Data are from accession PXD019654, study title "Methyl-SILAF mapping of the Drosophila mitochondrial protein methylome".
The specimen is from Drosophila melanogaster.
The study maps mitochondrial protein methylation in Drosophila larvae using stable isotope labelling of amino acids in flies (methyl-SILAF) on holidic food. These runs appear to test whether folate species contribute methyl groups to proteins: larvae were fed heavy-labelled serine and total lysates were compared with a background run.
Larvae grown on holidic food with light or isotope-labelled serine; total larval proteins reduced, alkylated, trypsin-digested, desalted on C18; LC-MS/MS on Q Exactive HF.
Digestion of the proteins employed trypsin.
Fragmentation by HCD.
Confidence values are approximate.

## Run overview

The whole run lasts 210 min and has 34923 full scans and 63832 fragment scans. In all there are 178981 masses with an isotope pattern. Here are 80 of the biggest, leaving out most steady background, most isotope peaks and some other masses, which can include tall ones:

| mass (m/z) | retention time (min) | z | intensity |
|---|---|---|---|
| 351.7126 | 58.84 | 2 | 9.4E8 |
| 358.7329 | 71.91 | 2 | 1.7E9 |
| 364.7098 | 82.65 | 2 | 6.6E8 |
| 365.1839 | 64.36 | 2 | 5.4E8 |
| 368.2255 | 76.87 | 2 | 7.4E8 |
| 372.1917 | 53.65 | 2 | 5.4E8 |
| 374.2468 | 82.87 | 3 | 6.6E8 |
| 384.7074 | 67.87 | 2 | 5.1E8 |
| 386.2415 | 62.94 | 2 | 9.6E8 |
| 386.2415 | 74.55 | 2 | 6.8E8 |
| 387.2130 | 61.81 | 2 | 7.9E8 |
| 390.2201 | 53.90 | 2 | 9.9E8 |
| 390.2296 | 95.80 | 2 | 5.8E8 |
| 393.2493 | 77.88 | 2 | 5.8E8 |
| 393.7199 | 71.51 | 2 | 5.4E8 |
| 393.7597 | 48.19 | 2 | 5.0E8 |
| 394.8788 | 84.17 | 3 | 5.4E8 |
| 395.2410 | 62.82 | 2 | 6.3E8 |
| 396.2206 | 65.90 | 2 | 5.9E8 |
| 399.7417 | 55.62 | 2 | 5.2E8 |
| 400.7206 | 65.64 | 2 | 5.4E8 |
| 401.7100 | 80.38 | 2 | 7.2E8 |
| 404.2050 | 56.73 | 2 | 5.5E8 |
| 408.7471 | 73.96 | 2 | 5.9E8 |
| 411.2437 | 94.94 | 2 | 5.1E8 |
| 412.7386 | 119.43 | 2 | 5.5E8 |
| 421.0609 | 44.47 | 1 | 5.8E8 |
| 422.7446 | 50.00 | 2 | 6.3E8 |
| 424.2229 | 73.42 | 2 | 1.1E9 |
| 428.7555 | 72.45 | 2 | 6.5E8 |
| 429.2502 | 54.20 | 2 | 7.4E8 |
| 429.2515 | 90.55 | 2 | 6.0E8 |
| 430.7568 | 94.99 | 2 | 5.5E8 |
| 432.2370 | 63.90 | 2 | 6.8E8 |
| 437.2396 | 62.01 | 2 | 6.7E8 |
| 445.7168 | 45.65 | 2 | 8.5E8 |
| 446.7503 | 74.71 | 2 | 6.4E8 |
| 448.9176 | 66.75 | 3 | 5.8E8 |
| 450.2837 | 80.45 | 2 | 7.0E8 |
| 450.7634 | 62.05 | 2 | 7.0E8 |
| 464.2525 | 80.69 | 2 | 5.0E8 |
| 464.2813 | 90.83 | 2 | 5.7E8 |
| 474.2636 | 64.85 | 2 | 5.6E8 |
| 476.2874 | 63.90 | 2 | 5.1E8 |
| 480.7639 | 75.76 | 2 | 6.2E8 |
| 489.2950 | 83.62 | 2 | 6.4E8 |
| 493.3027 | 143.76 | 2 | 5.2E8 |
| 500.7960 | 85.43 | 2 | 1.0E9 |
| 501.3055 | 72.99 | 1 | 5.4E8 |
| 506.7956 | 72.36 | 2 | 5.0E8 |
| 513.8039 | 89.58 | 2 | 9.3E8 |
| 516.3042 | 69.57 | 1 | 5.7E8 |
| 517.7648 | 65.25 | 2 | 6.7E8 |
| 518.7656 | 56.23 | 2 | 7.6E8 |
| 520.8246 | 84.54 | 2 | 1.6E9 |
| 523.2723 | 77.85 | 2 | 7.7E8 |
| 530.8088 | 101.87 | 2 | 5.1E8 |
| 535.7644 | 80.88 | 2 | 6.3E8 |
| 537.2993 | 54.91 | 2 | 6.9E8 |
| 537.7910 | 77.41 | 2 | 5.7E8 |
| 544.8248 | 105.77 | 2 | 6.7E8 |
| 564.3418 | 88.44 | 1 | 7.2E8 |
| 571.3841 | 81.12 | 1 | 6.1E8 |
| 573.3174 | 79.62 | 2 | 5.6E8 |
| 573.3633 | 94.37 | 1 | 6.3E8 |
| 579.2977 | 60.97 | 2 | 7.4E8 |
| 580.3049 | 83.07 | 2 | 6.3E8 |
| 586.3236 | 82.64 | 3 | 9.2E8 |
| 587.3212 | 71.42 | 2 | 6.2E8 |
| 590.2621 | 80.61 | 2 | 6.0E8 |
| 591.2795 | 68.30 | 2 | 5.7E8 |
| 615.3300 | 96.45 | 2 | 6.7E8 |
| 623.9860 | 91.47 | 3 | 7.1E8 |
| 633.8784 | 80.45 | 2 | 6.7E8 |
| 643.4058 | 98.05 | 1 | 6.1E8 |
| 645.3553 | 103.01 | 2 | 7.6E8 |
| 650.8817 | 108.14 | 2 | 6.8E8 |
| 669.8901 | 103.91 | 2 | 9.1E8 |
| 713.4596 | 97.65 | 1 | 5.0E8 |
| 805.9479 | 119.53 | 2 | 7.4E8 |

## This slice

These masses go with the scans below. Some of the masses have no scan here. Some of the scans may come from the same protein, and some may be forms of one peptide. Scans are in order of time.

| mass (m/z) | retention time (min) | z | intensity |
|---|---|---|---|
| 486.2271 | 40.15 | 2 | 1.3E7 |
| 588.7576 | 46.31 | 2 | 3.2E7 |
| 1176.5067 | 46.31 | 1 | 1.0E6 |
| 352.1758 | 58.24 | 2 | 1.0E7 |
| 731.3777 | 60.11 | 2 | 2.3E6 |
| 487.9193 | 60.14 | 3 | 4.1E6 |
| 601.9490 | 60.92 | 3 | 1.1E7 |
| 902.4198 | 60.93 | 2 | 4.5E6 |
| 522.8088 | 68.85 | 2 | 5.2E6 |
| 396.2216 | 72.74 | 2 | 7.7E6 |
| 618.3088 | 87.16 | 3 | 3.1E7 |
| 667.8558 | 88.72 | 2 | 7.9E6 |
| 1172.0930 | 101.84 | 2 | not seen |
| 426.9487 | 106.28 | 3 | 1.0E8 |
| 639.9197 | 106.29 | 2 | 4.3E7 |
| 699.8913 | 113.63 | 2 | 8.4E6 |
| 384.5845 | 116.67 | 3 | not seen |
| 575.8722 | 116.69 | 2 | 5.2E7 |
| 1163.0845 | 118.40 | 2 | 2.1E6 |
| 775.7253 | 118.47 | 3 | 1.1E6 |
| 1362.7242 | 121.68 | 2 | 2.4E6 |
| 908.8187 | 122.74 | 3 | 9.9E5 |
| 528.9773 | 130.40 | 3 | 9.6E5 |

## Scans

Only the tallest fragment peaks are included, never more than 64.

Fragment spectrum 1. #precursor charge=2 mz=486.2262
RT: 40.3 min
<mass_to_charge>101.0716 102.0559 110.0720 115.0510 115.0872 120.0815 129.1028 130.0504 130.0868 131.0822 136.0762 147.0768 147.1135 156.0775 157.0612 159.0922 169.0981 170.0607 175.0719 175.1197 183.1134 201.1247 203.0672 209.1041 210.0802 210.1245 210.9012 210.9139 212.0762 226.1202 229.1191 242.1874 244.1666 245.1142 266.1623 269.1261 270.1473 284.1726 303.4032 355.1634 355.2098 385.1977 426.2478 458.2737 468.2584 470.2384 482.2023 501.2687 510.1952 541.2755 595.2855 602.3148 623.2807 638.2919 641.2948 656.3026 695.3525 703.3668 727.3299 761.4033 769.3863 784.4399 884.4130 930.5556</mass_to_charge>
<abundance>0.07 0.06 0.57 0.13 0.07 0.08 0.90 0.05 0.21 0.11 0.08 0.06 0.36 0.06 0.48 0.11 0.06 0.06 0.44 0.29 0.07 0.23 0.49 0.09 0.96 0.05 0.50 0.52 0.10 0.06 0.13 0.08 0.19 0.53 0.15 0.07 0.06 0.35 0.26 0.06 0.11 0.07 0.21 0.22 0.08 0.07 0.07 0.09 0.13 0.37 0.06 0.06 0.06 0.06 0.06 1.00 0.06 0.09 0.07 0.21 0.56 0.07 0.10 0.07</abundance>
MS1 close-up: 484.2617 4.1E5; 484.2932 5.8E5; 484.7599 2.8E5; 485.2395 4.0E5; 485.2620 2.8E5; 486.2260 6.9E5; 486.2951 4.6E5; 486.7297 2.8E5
Labelled peaks: 147.1135 y1+, 284.1726 y2+, 355.2098 y3+, 426.2478 y4+, 541.2755 y5+, 656.3026 y6+, 769.3863 y7+, 385.1977 y7++, 884.4130 y8+, 203.0672 b2+, 129.1028 y1-H2O+, 130.0868 y1-NH3+, 266.1623 y2-H2O+, 638.2919 y6-H2O+, 175.0719 a2+, 110.0720 immonium H
First choice: SDLDDAAHK - 0.99

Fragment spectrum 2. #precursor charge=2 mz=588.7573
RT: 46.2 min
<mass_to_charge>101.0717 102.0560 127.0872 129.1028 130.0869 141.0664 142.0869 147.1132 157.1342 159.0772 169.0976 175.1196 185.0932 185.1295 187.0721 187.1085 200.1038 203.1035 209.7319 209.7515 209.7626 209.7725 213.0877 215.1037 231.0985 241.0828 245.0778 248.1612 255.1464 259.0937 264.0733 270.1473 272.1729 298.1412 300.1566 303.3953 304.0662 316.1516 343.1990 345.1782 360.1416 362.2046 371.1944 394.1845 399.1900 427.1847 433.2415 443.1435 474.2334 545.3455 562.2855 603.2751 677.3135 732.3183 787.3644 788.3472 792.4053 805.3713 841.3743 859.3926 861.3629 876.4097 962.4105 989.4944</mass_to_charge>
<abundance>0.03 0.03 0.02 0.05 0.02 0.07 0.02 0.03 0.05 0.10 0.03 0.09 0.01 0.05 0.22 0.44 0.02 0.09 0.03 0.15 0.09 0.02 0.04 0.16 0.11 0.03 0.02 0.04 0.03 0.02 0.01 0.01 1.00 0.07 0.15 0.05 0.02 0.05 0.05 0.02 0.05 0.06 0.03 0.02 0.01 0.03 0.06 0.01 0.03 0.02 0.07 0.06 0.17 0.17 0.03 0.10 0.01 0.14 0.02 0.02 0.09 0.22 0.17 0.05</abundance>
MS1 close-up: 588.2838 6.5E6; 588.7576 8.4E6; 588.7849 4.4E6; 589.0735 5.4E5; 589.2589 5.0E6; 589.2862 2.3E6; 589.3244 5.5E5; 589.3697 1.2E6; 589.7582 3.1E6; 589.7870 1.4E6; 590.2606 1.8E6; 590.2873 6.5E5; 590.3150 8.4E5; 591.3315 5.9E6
Labelled peaks: 175.1196 y1+, 272.1729 y2+, 474.2334 y4+, 603.2751 y5+, 732.3183 y6+, 861.3629 y7+, 962.4105 y8+, 215.1037 b2+, 316.1516 b3+, 255.1464 y2-NH3+, 298.1412 b3-H2O+, 427.1847 b4-H2O+, 187.1085 a2+, 185.0932 internal DP-CO, 203.1035 internal TE-CO, 213.0877 internal DP, 231.0985 internal TE, 241.0828 internal EE-H2O, 259.0937 internal EE, 360.1416 internal TEE, 102.0560 immonium E
First choice: DVTEEESDPR - 0.99

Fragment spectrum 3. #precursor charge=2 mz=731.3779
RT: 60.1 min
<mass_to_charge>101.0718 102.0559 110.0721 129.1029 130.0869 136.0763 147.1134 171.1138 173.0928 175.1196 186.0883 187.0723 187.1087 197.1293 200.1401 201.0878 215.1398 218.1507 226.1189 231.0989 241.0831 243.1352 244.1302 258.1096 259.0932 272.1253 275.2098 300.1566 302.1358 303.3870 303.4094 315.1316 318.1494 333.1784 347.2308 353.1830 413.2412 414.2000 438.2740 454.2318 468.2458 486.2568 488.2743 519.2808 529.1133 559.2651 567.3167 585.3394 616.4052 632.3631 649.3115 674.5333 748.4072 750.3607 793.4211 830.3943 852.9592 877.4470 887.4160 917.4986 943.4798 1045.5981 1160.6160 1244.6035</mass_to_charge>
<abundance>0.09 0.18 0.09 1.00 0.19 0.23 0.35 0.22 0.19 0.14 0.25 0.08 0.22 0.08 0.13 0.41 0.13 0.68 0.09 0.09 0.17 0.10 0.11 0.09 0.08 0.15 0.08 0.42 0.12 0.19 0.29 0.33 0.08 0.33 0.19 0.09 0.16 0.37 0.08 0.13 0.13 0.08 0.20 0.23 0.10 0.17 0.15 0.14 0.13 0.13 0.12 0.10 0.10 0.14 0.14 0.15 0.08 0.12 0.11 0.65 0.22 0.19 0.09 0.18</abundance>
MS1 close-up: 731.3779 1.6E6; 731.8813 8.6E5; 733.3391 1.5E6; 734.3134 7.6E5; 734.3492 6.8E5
Labelled peaks: 147.1134 y1+, 218.1507 y2+, 333.1784 y3+, 519.2808 y5+, 632.3631 y6+, 917.4986 y9+, 1045.5981 y10+, 1160.6160 y11+, 201.0878 b2+, 302.1358 b3+, 830.3943 b8+, 943.4798 b9+, 1244.6035 b12+, 129.1029 y1-H2O+, 130.0869 y1-NH3+, 200.1401 y2-H2O+, 173.0928 a2+, 102.0559 immonium E
First choice: AETDKGEVISVDAK - 0.99

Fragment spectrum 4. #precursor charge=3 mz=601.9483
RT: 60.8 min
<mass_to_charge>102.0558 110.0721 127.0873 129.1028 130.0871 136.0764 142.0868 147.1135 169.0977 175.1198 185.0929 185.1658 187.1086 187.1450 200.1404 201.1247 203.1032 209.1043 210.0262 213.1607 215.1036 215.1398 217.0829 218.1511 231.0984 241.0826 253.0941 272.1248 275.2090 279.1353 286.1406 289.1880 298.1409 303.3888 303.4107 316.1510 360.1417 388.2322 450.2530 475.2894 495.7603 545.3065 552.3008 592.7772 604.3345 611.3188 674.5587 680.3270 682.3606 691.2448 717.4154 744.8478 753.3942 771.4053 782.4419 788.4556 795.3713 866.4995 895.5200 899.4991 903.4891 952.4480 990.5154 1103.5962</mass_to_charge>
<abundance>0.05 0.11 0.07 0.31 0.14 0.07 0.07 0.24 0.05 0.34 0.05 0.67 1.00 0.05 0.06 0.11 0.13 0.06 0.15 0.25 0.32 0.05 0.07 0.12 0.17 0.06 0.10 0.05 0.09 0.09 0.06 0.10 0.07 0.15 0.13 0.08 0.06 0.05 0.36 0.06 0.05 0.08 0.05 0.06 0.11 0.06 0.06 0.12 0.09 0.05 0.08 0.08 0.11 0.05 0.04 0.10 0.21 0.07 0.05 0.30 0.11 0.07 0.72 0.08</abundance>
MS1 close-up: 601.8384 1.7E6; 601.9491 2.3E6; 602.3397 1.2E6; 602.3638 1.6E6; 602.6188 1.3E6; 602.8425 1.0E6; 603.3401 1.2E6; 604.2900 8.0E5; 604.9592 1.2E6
Against scan 2, this peptide measures about 627.32 Da heavier. The peaks in common include scan 2's b2+ and b3+. Shifted by that mass: that scan's y2+ to 899.4991 (y8+ here).
Labelled peaks: 147.1135 y1+, 218.1511 y2+, 289.1880 y3+, 899.4991 y8+, 450.2530 y8++, 680.3270 y12++, 744.8478 y13++, 795.3713 y14++, 215.1036 b2+, 316.1510 b3+, 129.1028 y1-H2O+, 130.0871 y1-NH3+, 200.1404 y2-H2O+, 201.1247 y2-NH3+, 298.1409 b3-H2O+, 187.1086 a2+, 272.1248 internal EAA, 360.1417 internal TEE, 611.3188 internal PREVE, 102.0558 immonium E
First choice: DVTEEESDPREVEAAK - 0.90

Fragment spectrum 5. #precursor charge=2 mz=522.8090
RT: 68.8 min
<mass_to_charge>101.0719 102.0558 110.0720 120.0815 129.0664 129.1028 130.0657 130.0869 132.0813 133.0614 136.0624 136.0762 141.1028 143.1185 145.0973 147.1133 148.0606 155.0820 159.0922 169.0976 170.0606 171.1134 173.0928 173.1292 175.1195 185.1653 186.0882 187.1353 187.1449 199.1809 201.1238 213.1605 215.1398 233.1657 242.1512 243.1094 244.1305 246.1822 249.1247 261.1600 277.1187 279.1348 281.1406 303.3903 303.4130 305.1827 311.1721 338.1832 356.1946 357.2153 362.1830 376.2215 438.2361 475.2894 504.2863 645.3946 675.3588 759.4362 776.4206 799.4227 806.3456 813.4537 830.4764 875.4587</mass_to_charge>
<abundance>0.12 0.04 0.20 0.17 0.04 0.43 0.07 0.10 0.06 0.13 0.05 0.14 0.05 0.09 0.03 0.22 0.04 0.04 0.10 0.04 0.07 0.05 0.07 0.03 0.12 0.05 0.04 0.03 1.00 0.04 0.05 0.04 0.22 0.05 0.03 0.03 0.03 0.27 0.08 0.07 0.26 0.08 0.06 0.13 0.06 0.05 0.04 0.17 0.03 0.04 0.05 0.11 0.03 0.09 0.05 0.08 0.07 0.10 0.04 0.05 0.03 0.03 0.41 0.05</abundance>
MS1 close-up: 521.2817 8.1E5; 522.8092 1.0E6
Labelled peaks: 147.1133 y1+, 305.1827 y3+, 376.2215 y4+, 475.2894 y5+, 645.3946 y7+, 759.4362 y8+, 830.4764 y9+, 215.1398 b2+, 129.1028 y1-H2O+, 130.0869 y1-NH3+, 813.4537 y9-NH3+, 187.1449 a2+, 242.1512 internal VAA, 243.1094 internal ANG, 356.1946 internal IANG
First choice: TIANGIVAASK - 0.99

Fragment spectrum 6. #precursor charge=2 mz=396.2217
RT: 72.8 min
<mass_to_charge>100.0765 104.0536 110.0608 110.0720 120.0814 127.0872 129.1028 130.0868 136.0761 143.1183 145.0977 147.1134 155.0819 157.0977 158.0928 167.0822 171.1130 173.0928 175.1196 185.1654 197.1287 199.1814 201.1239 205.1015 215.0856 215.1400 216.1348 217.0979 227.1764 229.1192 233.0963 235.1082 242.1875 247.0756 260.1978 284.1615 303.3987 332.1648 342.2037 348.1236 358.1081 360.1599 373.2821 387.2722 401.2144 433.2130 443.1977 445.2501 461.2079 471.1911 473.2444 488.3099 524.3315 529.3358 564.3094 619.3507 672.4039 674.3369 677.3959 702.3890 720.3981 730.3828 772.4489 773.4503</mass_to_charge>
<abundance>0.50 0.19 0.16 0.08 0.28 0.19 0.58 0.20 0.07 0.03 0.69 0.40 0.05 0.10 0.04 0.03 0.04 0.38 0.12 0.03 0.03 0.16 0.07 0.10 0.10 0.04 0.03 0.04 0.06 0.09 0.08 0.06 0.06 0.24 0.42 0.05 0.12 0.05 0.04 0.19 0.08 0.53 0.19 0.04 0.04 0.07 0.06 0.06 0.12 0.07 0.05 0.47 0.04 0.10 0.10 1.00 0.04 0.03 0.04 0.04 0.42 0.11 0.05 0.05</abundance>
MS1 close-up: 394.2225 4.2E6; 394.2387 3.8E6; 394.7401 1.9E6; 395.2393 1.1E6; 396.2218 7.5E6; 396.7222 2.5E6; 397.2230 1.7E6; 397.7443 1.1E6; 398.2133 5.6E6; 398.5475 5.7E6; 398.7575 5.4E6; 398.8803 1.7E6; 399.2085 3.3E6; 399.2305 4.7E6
Labelled peaks: 147.1134 y1+, 260.1978 y2+, 373.2821 y3+, 488.3099 y4+, 619.3507 y5+, 720.3981 y6+, 173.0928 b2+, 129.1028 y1-H2O+, 130.0868 y1-NH3+, 242.1875 y2-H2O+, 702.3890 y6-H2O+, 155.0819 b2-H2O+, 145.0977 a2+, 199.1814 internal II-CO, 201.1239 internal DI-CO, 205.1015 internal TM-CO, 215.0856 internal TM-H2O, 227.1764 internal II, 229.1192 internal DI, 233.0963 internal TM, 247.0756 internal MD, 342.2037 internal DII, 348.1236 internal TMD, 360.1599 internal MDI, 461.2079 internal TMDI, 473.2444 internal MDII, 104.0536 immonium M
First choice: ATMDIIK - 0.99

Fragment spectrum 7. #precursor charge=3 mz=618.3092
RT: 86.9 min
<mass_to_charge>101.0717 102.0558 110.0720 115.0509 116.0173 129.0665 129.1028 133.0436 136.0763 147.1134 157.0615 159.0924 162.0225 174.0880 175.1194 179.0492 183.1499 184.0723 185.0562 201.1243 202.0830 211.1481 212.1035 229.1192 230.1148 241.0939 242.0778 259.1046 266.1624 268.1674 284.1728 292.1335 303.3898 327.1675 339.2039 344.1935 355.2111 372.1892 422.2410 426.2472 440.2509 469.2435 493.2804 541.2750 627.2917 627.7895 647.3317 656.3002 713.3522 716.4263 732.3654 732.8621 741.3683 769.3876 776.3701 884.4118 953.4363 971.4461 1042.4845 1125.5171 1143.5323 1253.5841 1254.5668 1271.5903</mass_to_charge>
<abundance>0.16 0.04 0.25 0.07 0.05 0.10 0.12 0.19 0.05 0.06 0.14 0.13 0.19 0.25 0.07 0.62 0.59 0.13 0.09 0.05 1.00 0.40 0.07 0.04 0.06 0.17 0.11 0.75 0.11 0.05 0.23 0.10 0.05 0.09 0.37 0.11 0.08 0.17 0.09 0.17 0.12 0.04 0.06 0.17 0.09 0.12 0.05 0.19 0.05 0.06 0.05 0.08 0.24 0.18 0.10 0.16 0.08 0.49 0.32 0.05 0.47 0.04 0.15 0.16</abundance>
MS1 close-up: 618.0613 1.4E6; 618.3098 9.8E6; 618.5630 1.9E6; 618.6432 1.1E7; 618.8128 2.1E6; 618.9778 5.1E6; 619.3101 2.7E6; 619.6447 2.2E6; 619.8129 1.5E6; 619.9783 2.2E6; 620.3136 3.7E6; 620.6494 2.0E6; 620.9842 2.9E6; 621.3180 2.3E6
Compared with scan 1, the neutral mass is about 881.47 Da heavier. Shared peaks include scan 1's y1+, y2+, y3+, y4+, y5+, y6+, y7+ and y8+.
Labelled peaks: 147.1134 y1+, 284.1728 y2+, 355.2111 y3+, 426.2472 y4+, 541.2750 y5+, 656.3002 y6+, 769.3876 y7+, 884.4118 y8+, 971.4461 y9+, 1042.4845 y10+, 1143.5323 y11+, 1271.5903 y12+, 741.3683 y14++, 202.0830 b2+, 259.1046 b3+, 372.1892 b4+, 469.2435 b5+, 129.1028 y1-H2O+, 266.1624 y2-H2O+, 953.4363 y9-H2O+, 1125.5171 y11-H2O+, 1253.5841 y12-H2O+, 1254.5668 y12-NH3+, 627.2917 y12-H2O++, 627.7895 y12-NH3++, 732.3654 y14-H2O++, 732.8621 y14-NH3++, 184.0723 b2-H2O+, 185.0562 b2-NH3+, 241.0939 b3-H2O+, 242.0778 b3-NH3+, 174.0880 a2+, 344.1935 a4+, 201.1243 internal DL-CO, 212.1035 internal QT-H2O, 229.1192 internal DL, 230.1148 internal QT, 268.1674 internal GLP, 339.2039 internal PIQ, 440.2509 internal PIQT, 101.0717 immonium Q, 110.0720 immonium H
First choice: NSGLPIQTASDLDDAAHK - 0.99

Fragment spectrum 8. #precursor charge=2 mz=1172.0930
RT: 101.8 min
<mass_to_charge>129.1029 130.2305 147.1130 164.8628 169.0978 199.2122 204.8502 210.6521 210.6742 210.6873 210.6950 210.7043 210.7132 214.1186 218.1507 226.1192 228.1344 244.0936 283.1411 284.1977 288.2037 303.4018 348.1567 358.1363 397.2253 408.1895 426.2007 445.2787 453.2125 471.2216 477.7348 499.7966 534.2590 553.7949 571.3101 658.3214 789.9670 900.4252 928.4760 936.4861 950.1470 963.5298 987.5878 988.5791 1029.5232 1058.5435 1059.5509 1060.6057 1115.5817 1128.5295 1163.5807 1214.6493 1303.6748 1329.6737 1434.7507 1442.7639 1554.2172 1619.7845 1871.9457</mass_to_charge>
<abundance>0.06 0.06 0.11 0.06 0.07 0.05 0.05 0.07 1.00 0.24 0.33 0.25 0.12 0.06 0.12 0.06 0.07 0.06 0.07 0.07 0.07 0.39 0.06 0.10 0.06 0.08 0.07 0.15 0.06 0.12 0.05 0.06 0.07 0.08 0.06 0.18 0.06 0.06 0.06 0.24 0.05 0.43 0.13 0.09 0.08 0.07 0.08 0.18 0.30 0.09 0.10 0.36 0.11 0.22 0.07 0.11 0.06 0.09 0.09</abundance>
Labelled peaks: 147.1130 y1+, 218.1507 y2+, 445.2787 y4+, 1115.5817 y11+, 1214.6493 y12+, 1329.6737 y13+, 1442.7639 y14+, 1871.9457 y18+, 936.4861 y18++, 1029.5232 y20++, 228.1344 b2+, 471.2216 b5+, 900.4252 b9+, 1128.5295 b11+, 129.1029 y1-H2O+, 453.2125 b5-H2O+, 214.1186 internal VGG, 244.0936 internal GGE, 283.1411 internal PAN, 358.1363 internal NGGE, 658.3214 internal PANFLD
First choice: LNGGEPANFLDVGGGVREDQVAK at M+1 - 0.99

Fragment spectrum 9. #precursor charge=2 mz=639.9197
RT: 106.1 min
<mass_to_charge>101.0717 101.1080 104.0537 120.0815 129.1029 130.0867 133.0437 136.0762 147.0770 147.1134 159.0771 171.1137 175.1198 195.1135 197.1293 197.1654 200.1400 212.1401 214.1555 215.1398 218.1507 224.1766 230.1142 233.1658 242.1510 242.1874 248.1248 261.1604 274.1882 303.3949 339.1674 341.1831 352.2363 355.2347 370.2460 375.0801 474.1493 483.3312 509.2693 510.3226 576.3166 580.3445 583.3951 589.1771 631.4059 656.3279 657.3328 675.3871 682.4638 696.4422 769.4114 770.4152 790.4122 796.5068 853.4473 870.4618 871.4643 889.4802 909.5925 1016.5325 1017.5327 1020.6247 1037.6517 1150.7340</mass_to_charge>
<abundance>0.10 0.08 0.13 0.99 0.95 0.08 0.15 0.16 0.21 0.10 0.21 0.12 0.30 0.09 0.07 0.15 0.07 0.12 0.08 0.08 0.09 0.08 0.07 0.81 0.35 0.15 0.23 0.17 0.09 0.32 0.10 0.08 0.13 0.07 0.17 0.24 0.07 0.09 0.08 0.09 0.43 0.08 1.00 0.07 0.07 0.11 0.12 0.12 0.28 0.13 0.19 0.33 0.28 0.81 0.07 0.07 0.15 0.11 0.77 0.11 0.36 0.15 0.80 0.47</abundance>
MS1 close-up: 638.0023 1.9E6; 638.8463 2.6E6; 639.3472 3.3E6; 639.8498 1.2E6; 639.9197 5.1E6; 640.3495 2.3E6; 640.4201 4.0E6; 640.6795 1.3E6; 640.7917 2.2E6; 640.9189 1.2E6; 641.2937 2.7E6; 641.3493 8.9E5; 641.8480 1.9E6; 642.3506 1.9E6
Labelled peaks: 175.1198 y1+, 274.1882 y2+, 583.3951 y5+, 682.4638 y6+, 796.5068 y7+, 909.5925 y8+, 1037.6517 y9+, 1150.7340 y10+, 242.1874 b2+, 370.2460 b3+, 483.3312 b4+, 696.4422 b6+, 1020.6247 y9-NH3+, 224.1766 b2-H2O+, 352.2363 b3-H2O+, 580.3445 b5-NH3+, 101.1080 a1+, 631.4059 prec-NH3++, 355.2347 internal LQL, 101.0717 immonium Q
First choice: KLQLNVPLVVR - 0.99
Apparently also in the isolation window: C(cam)AC(cam)VDVPFGGAK [z=2] - 147.1134 y1+, 218.1507 y2+, 576.3166 y6+, 675.3871 y7+, 790.4122 y8+, 889.4802 y9+

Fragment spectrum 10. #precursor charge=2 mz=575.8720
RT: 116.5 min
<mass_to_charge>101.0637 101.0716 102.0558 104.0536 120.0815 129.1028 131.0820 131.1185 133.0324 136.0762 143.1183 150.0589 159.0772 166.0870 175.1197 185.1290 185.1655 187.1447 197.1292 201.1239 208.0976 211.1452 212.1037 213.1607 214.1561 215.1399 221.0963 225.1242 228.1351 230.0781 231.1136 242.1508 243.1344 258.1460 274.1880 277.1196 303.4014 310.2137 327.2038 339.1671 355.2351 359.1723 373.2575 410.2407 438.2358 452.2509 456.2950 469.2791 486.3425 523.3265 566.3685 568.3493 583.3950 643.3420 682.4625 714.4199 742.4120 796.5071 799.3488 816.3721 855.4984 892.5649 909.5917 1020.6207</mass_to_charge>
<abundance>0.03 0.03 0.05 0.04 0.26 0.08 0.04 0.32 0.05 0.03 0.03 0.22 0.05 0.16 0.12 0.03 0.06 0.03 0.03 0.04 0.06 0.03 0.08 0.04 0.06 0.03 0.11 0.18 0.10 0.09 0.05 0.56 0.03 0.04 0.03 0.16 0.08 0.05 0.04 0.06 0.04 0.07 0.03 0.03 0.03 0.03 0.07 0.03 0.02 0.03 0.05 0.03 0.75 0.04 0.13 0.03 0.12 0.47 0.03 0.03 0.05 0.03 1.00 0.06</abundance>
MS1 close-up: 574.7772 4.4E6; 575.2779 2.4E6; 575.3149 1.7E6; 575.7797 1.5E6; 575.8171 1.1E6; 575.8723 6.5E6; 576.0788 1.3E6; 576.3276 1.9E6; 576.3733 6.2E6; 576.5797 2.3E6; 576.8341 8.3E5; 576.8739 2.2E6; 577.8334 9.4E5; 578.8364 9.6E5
Relative to scan 9, this peptide measures about 128.10 Da lighter. Shared peaks include scan 9's y1+, y2+, y5+, y6+, y7+ and y8+. Moved by the same mass: that scan's b3+ to 242.1508 (b2+ here), b4+ to 355.2351 (b3+ here), b6+ to 568.3493 (b5+ here).
Labelled peaks: 175.1197 y1+, 274.1880 y2+, 373.2575 y3+, 486.3425 y4+, 583.3950 y5+, 682.4625 y6+, 796.5071 y7+, 909.5917 y8+, 242.1508 b2+, 355.2351 b3+, 469.2791 b4+, 568.3493 b5+, 566.3685 y5-NH3+, 892.5649 y8-NH3+, 1020.6207 y9-NH3+, 225.1242 b2-NH3+, 452.2509 b4-NH3+, 214.1561 a2+, 185.1655 internal LV-CO, 197.1292 internal VP, 211.1452 internal PL, 213.1607 internal LV, 228.1351 internal LN, 310.2137 internal VPL, 327.2038 internal LNV, 101.0716 immonium Q
First choice: LQLNVPLVVR - 0.99

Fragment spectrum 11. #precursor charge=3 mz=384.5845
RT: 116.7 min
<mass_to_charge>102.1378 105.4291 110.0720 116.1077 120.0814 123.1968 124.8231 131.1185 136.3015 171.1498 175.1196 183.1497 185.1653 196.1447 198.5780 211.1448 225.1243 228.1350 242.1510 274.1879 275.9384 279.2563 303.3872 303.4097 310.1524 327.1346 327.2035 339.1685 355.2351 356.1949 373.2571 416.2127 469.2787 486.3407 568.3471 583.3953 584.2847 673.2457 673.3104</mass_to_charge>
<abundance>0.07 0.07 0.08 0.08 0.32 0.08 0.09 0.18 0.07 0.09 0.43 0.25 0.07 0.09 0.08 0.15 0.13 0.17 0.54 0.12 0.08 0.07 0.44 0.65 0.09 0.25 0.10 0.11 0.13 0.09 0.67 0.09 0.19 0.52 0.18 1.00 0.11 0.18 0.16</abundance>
Labelled peaks: 175.1196 y1+, 274.1879 y2+, 373.2571 y3+, 486.3407 y4+, 583.3953 y5+, 242.1510 b2+, 355.2351 b3+, 469.2787 b4+, 568.3471 b5+, 225.1243 b2-NH3+, 183.1497 internal PL-CO, 211.1448 internal PL, 228.1350 internal LN, 327.2035 internal LNV, 356.1949 internal QLN
First choice: LQLNVPLVVR at M+1 - 0.99

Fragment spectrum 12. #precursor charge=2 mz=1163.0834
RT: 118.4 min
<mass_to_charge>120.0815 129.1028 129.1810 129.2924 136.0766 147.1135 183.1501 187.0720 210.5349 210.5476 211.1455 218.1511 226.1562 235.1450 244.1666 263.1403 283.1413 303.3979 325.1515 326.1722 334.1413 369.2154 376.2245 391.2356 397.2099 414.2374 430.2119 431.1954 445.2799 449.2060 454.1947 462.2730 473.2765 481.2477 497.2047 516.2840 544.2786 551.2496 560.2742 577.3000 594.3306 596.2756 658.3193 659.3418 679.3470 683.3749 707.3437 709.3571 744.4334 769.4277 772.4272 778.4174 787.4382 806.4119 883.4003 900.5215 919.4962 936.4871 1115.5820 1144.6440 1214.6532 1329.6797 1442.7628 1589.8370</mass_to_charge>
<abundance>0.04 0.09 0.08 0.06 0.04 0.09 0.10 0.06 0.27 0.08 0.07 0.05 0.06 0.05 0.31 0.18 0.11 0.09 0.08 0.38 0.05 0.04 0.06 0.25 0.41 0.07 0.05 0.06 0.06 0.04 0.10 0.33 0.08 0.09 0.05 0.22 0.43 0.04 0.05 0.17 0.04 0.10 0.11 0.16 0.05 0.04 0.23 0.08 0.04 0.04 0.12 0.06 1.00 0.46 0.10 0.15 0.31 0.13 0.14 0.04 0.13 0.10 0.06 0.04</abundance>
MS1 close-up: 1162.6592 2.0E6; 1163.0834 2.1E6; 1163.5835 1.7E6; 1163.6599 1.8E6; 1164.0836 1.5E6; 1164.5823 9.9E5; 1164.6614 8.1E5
Labelled peaks: 147.1135 y1+, 218.1511 y2+, 445.2799 y4+, 1115.5820 y11+, 1214.6532 y12+, 1329.6797 y13+, 1442.7628 y14+, 1589.8370 y15+, 936.4871 y18++, 325.1515 b4+, 454.1947 b5+, 551.2496 b6+, 883.4003 b9+, 129.1028 y1-H2O+, 120.0815 immonium F
First choice: LN(-nh3)GGEPANFLDVGGGVREDQVAK - 0.35 or something unlisted - 0.65

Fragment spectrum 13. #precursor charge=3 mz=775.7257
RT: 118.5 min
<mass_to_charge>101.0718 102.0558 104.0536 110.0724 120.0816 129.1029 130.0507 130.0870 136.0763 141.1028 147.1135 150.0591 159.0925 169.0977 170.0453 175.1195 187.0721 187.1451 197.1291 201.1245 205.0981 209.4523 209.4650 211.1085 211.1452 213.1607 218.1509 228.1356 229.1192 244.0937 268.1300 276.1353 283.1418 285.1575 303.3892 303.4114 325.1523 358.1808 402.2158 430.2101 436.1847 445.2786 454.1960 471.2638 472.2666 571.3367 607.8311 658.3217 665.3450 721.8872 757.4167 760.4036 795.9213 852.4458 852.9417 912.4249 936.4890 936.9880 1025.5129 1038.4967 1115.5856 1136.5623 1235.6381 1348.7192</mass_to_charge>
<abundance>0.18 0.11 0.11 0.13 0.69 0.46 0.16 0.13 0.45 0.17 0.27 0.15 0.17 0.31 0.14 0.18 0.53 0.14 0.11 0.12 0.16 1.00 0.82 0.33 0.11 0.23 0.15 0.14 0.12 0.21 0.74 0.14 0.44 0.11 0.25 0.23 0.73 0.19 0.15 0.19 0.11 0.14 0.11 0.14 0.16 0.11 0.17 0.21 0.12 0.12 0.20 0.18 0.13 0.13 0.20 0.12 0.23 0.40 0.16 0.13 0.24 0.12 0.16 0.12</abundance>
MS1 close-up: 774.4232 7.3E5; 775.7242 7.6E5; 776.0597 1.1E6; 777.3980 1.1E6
Labelled peaks: no assignments
First choice: not identified

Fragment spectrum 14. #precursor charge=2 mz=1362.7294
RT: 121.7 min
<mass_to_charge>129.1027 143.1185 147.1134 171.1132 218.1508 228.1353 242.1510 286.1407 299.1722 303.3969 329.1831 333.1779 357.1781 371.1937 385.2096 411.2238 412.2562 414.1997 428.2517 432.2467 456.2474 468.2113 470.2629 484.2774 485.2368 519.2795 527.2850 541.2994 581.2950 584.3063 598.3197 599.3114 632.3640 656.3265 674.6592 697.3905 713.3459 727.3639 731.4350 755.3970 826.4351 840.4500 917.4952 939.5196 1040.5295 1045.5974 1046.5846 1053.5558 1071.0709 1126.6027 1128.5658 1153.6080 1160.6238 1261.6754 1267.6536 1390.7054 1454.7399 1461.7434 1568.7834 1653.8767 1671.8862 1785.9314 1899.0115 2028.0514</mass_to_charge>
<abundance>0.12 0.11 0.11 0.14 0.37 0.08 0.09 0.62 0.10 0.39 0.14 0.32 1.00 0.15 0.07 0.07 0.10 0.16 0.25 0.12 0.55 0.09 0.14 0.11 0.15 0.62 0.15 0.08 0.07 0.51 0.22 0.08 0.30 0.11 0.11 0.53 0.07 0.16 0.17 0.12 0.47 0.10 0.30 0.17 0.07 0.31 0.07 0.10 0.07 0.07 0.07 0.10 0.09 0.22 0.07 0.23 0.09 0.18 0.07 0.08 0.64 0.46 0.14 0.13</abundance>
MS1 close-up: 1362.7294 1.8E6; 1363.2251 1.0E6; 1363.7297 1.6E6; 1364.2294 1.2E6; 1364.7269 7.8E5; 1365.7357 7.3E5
Relative to scan 3, this peptide measures about 1262.70 Da heavier. Recurring here: that scan's y1+, y2+, y3+, y5+, y6+, y9+, y10+ and y11+.
Labelled peaks: 147.1134 y1+, 218.1508 y2+, 333.1779 y3+, 432.2467 y4+, 519.2795 y5+, 632.3640 y6+, 731.4350 y7+, 917.4952 y9+, 1045.5974 y10+, 1160.6238 y11+, 1261.6754 y12+, 1390.7054 y13+, 1461.7434 y14+, 1671.8862 y16+, 1785.9314 y17+, 1899.0115 y18+, 2028.0514 y19+, 1071.0709 y20++, 171.1132 b2+, 286.1407 b3+, 357.1781 b4+, 456.2474 b5+, 584.3063 b6+, 697.3905 b7+, 826.4351 b8+, 939.5196 b9+, 1053.5558 b10+, 129.1027 y1-H2O+, 1653.8767 y16-H2O+, 143.1185 a2+, 329.1831 a4+, 428.2517 a5+, 228.1353 internal VQ, 242.1510 internal QI, 299.1722 internal AVQ, 371.1937 internal QIE, 385.2096 internal VDAV, 411.2238 internal PLAE, 412.2562 internal AVQI, 414.1997 internal DAVQ, 470.2629 internal VQIE, 484.2774 internal QIEI
First choice: AVDAVQIEINPLAETDKGEVISVDAK - 0.99

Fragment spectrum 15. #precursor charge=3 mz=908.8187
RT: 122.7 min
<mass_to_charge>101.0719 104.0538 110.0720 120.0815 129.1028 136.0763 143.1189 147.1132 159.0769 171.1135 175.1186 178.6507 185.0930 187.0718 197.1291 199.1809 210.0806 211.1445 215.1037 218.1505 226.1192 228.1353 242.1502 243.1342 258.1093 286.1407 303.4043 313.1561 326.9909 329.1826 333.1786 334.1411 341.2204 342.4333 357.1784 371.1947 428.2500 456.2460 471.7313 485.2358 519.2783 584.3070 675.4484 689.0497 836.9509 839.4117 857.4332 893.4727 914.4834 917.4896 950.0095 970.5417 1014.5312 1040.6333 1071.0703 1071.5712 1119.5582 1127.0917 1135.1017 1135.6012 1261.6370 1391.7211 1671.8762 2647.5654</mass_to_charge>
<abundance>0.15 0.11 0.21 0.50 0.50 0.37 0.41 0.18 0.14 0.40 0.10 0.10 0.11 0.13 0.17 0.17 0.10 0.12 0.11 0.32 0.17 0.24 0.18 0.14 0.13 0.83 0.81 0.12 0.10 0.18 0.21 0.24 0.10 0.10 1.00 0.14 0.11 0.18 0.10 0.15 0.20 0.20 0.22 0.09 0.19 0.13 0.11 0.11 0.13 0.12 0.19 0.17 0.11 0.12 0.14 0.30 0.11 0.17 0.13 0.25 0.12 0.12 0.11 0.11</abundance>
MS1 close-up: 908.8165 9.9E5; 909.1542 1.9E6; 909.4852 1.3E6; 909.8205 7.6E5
The same neutral mass as scan 14, in a different charge state. Shared peaks include scan 14's b6+, y1+, y2+, y3+, y5+, y9+, y16+ and y20++.
Labelled peaks: 147.1132 y1+, 218.1505 y2+, 333.1786 y3+, 519.2783 y5+, 917.4896 y9+, 1671.8762 y16+, 893.4727 y17++, 950.0095 y18++, 1014.5312 y19++, 1071.0703 y20++, 1135.1017 y21++, 171.1135 b2+, 286.1407 b3+, 357.1784 b4+, 456.2460 b5+, 584.3070 b6+, 129.1028 y1-H2O+, 143.1189 a2+, 329.1826 a4+, 428.2500 a5+, 341.2204 internal VQI, 371.1947 internal QIE, 101.0719 immonium Q, 1071.5712 y20++ isotope, 1135.6012 y21++ isotope
First choice: AVDAVQIEINPLAETDKGEVISVDAK - 0.99

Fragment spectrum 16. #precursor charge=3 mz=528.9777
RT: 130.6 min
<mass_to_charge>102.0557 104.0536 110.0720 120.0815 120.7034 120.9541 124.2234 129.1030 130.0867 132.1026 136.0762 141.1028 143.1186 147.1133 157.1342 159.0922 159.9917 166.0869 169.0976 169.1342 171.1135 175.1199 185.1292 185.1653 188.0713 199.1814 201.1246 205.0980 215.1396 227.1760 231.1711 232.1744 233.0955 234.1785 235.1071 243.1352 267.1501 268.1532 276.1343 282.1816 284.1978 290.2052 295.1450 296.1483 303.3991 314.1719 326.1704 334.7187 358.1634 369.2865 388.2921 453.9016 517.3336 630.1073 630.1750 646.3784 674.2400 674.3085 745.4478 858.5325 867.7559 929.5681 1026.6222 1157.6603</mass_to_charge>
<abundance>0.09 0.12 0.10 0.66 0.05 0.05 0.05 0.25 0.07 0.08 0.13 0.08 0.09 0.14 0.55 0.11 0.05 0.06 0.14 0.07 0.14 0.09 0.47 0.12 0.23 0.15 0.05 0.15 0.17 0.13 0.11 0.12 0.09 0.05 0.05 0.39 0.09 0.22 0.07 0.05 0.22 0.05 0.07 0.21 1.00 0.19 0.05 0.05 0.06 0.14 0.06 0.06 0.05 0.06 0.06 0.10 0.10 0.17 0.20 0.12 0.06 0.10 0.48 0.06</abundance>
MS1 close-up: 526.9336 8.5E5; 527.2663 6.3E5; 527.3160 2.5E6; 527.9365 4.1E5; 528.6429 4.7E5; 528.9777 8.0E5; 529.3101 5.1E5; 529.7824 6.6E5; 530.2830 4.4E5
Labelled peaks: 147.1133 y1+, 388.2921 y3+, 517.3336 y4+, 646.3784 y5+, 745.4478 y6+, 858.5325 y7+, 929.5681 y8+, 1026.6222 y9+, 1157.6603 y10+, 185.1292 b2+, 129.1030 y1-H2O+, 130.0867 y1-NH3+, 157.1342 a2+, 282.1816 internal PAI, 284.1978 internal AIV, 314.1719 internal ALE, 358.1634 internal VEE, 102.0557 immonium E, 104.0536 immonium M
First choice: IALEMPAIVEELKK at M+1 - 0.99

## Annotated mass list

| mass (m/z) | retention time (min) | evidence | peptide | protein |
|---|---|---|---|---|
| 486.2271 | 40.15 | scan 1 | SDLDDAAHK | ScsbetaG |
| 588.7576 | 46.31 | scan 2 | DVTEEESDPR | ScsbetaG |
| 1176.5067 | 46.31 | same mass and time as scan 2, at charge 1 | DVTEEESDPR | ScsbetaG |
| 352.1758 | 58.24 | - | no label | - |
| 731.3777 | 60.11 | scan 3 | AETDKGEVISVDAK | ScsbetaG |
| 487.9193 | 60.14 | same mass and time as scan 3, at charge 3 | AETDKGEVISVDAK | ScsbetaG |
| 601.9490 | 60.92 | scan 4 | DVTEEESDPREVEAAK | ScsbetaG |
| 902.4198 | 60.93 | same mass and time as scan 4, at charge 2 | DVTEEESDPREVEAAK | ScsbetaG |
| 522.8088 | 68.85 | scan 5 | TIANGIVAASK | ScsbetaG |
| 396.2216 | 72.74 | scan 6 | ATMDIIK | ScsbetaG |
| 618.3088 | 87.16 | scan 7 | NSGLPIQTASDLDDAAHK | ScsbetaG |
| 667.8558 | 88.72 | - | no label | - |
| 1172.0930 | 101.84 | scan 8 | LNGGEPANFLDVGGGVREDQVAK at M+1 | ScsbetaG |
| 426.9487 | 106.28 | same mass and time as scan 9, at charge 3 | KLQLNVPLVVR | ScsbetaG |
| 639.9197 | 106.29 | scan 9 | KLQLNVPLVVR | ScsbetaG |
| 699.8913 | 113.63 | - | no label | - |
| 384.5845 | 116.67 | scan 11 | LQLNVPLVVR at M+1 | ScsbetaG |
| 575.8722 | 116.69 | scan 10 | LQLNVPLVVR | ScsbetaG |
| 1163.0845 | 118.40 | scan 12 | LN(-nh3)GGEPANFLDVGGGVREDQVAK (only a guess) | ScsbetaG, if the peptide is right |
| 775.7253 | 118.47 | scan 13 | no label | - |
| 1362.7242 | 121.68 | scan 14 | AVDAVQIEINPLAETDKGEVISVDAK | ScsbetaG |
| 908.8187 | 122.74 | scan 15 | AVDAVQIEINPLAETDKGEVISVDAK | ScsbetaG |
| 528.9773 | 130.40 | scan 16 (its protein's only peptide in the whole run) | IALEMPAIVEELKK at M+1 | LD38503p (Q9VST8) (rests on one peptide) |

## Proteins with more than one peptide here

- Scans 1, 2, 3, 4, 5, 6, 7, 8, 9, 10, 11, 14 and 15: 11 peptides of Succinate--CoA ligase [GDP-forming] subunit beta, mitochondrial (ScsbetaG, Q9V470). These scans cover residues 219-244, 262-277, 301-330, 357-378 and 393-410 of its 416 residues. Scan 12 may belong here too.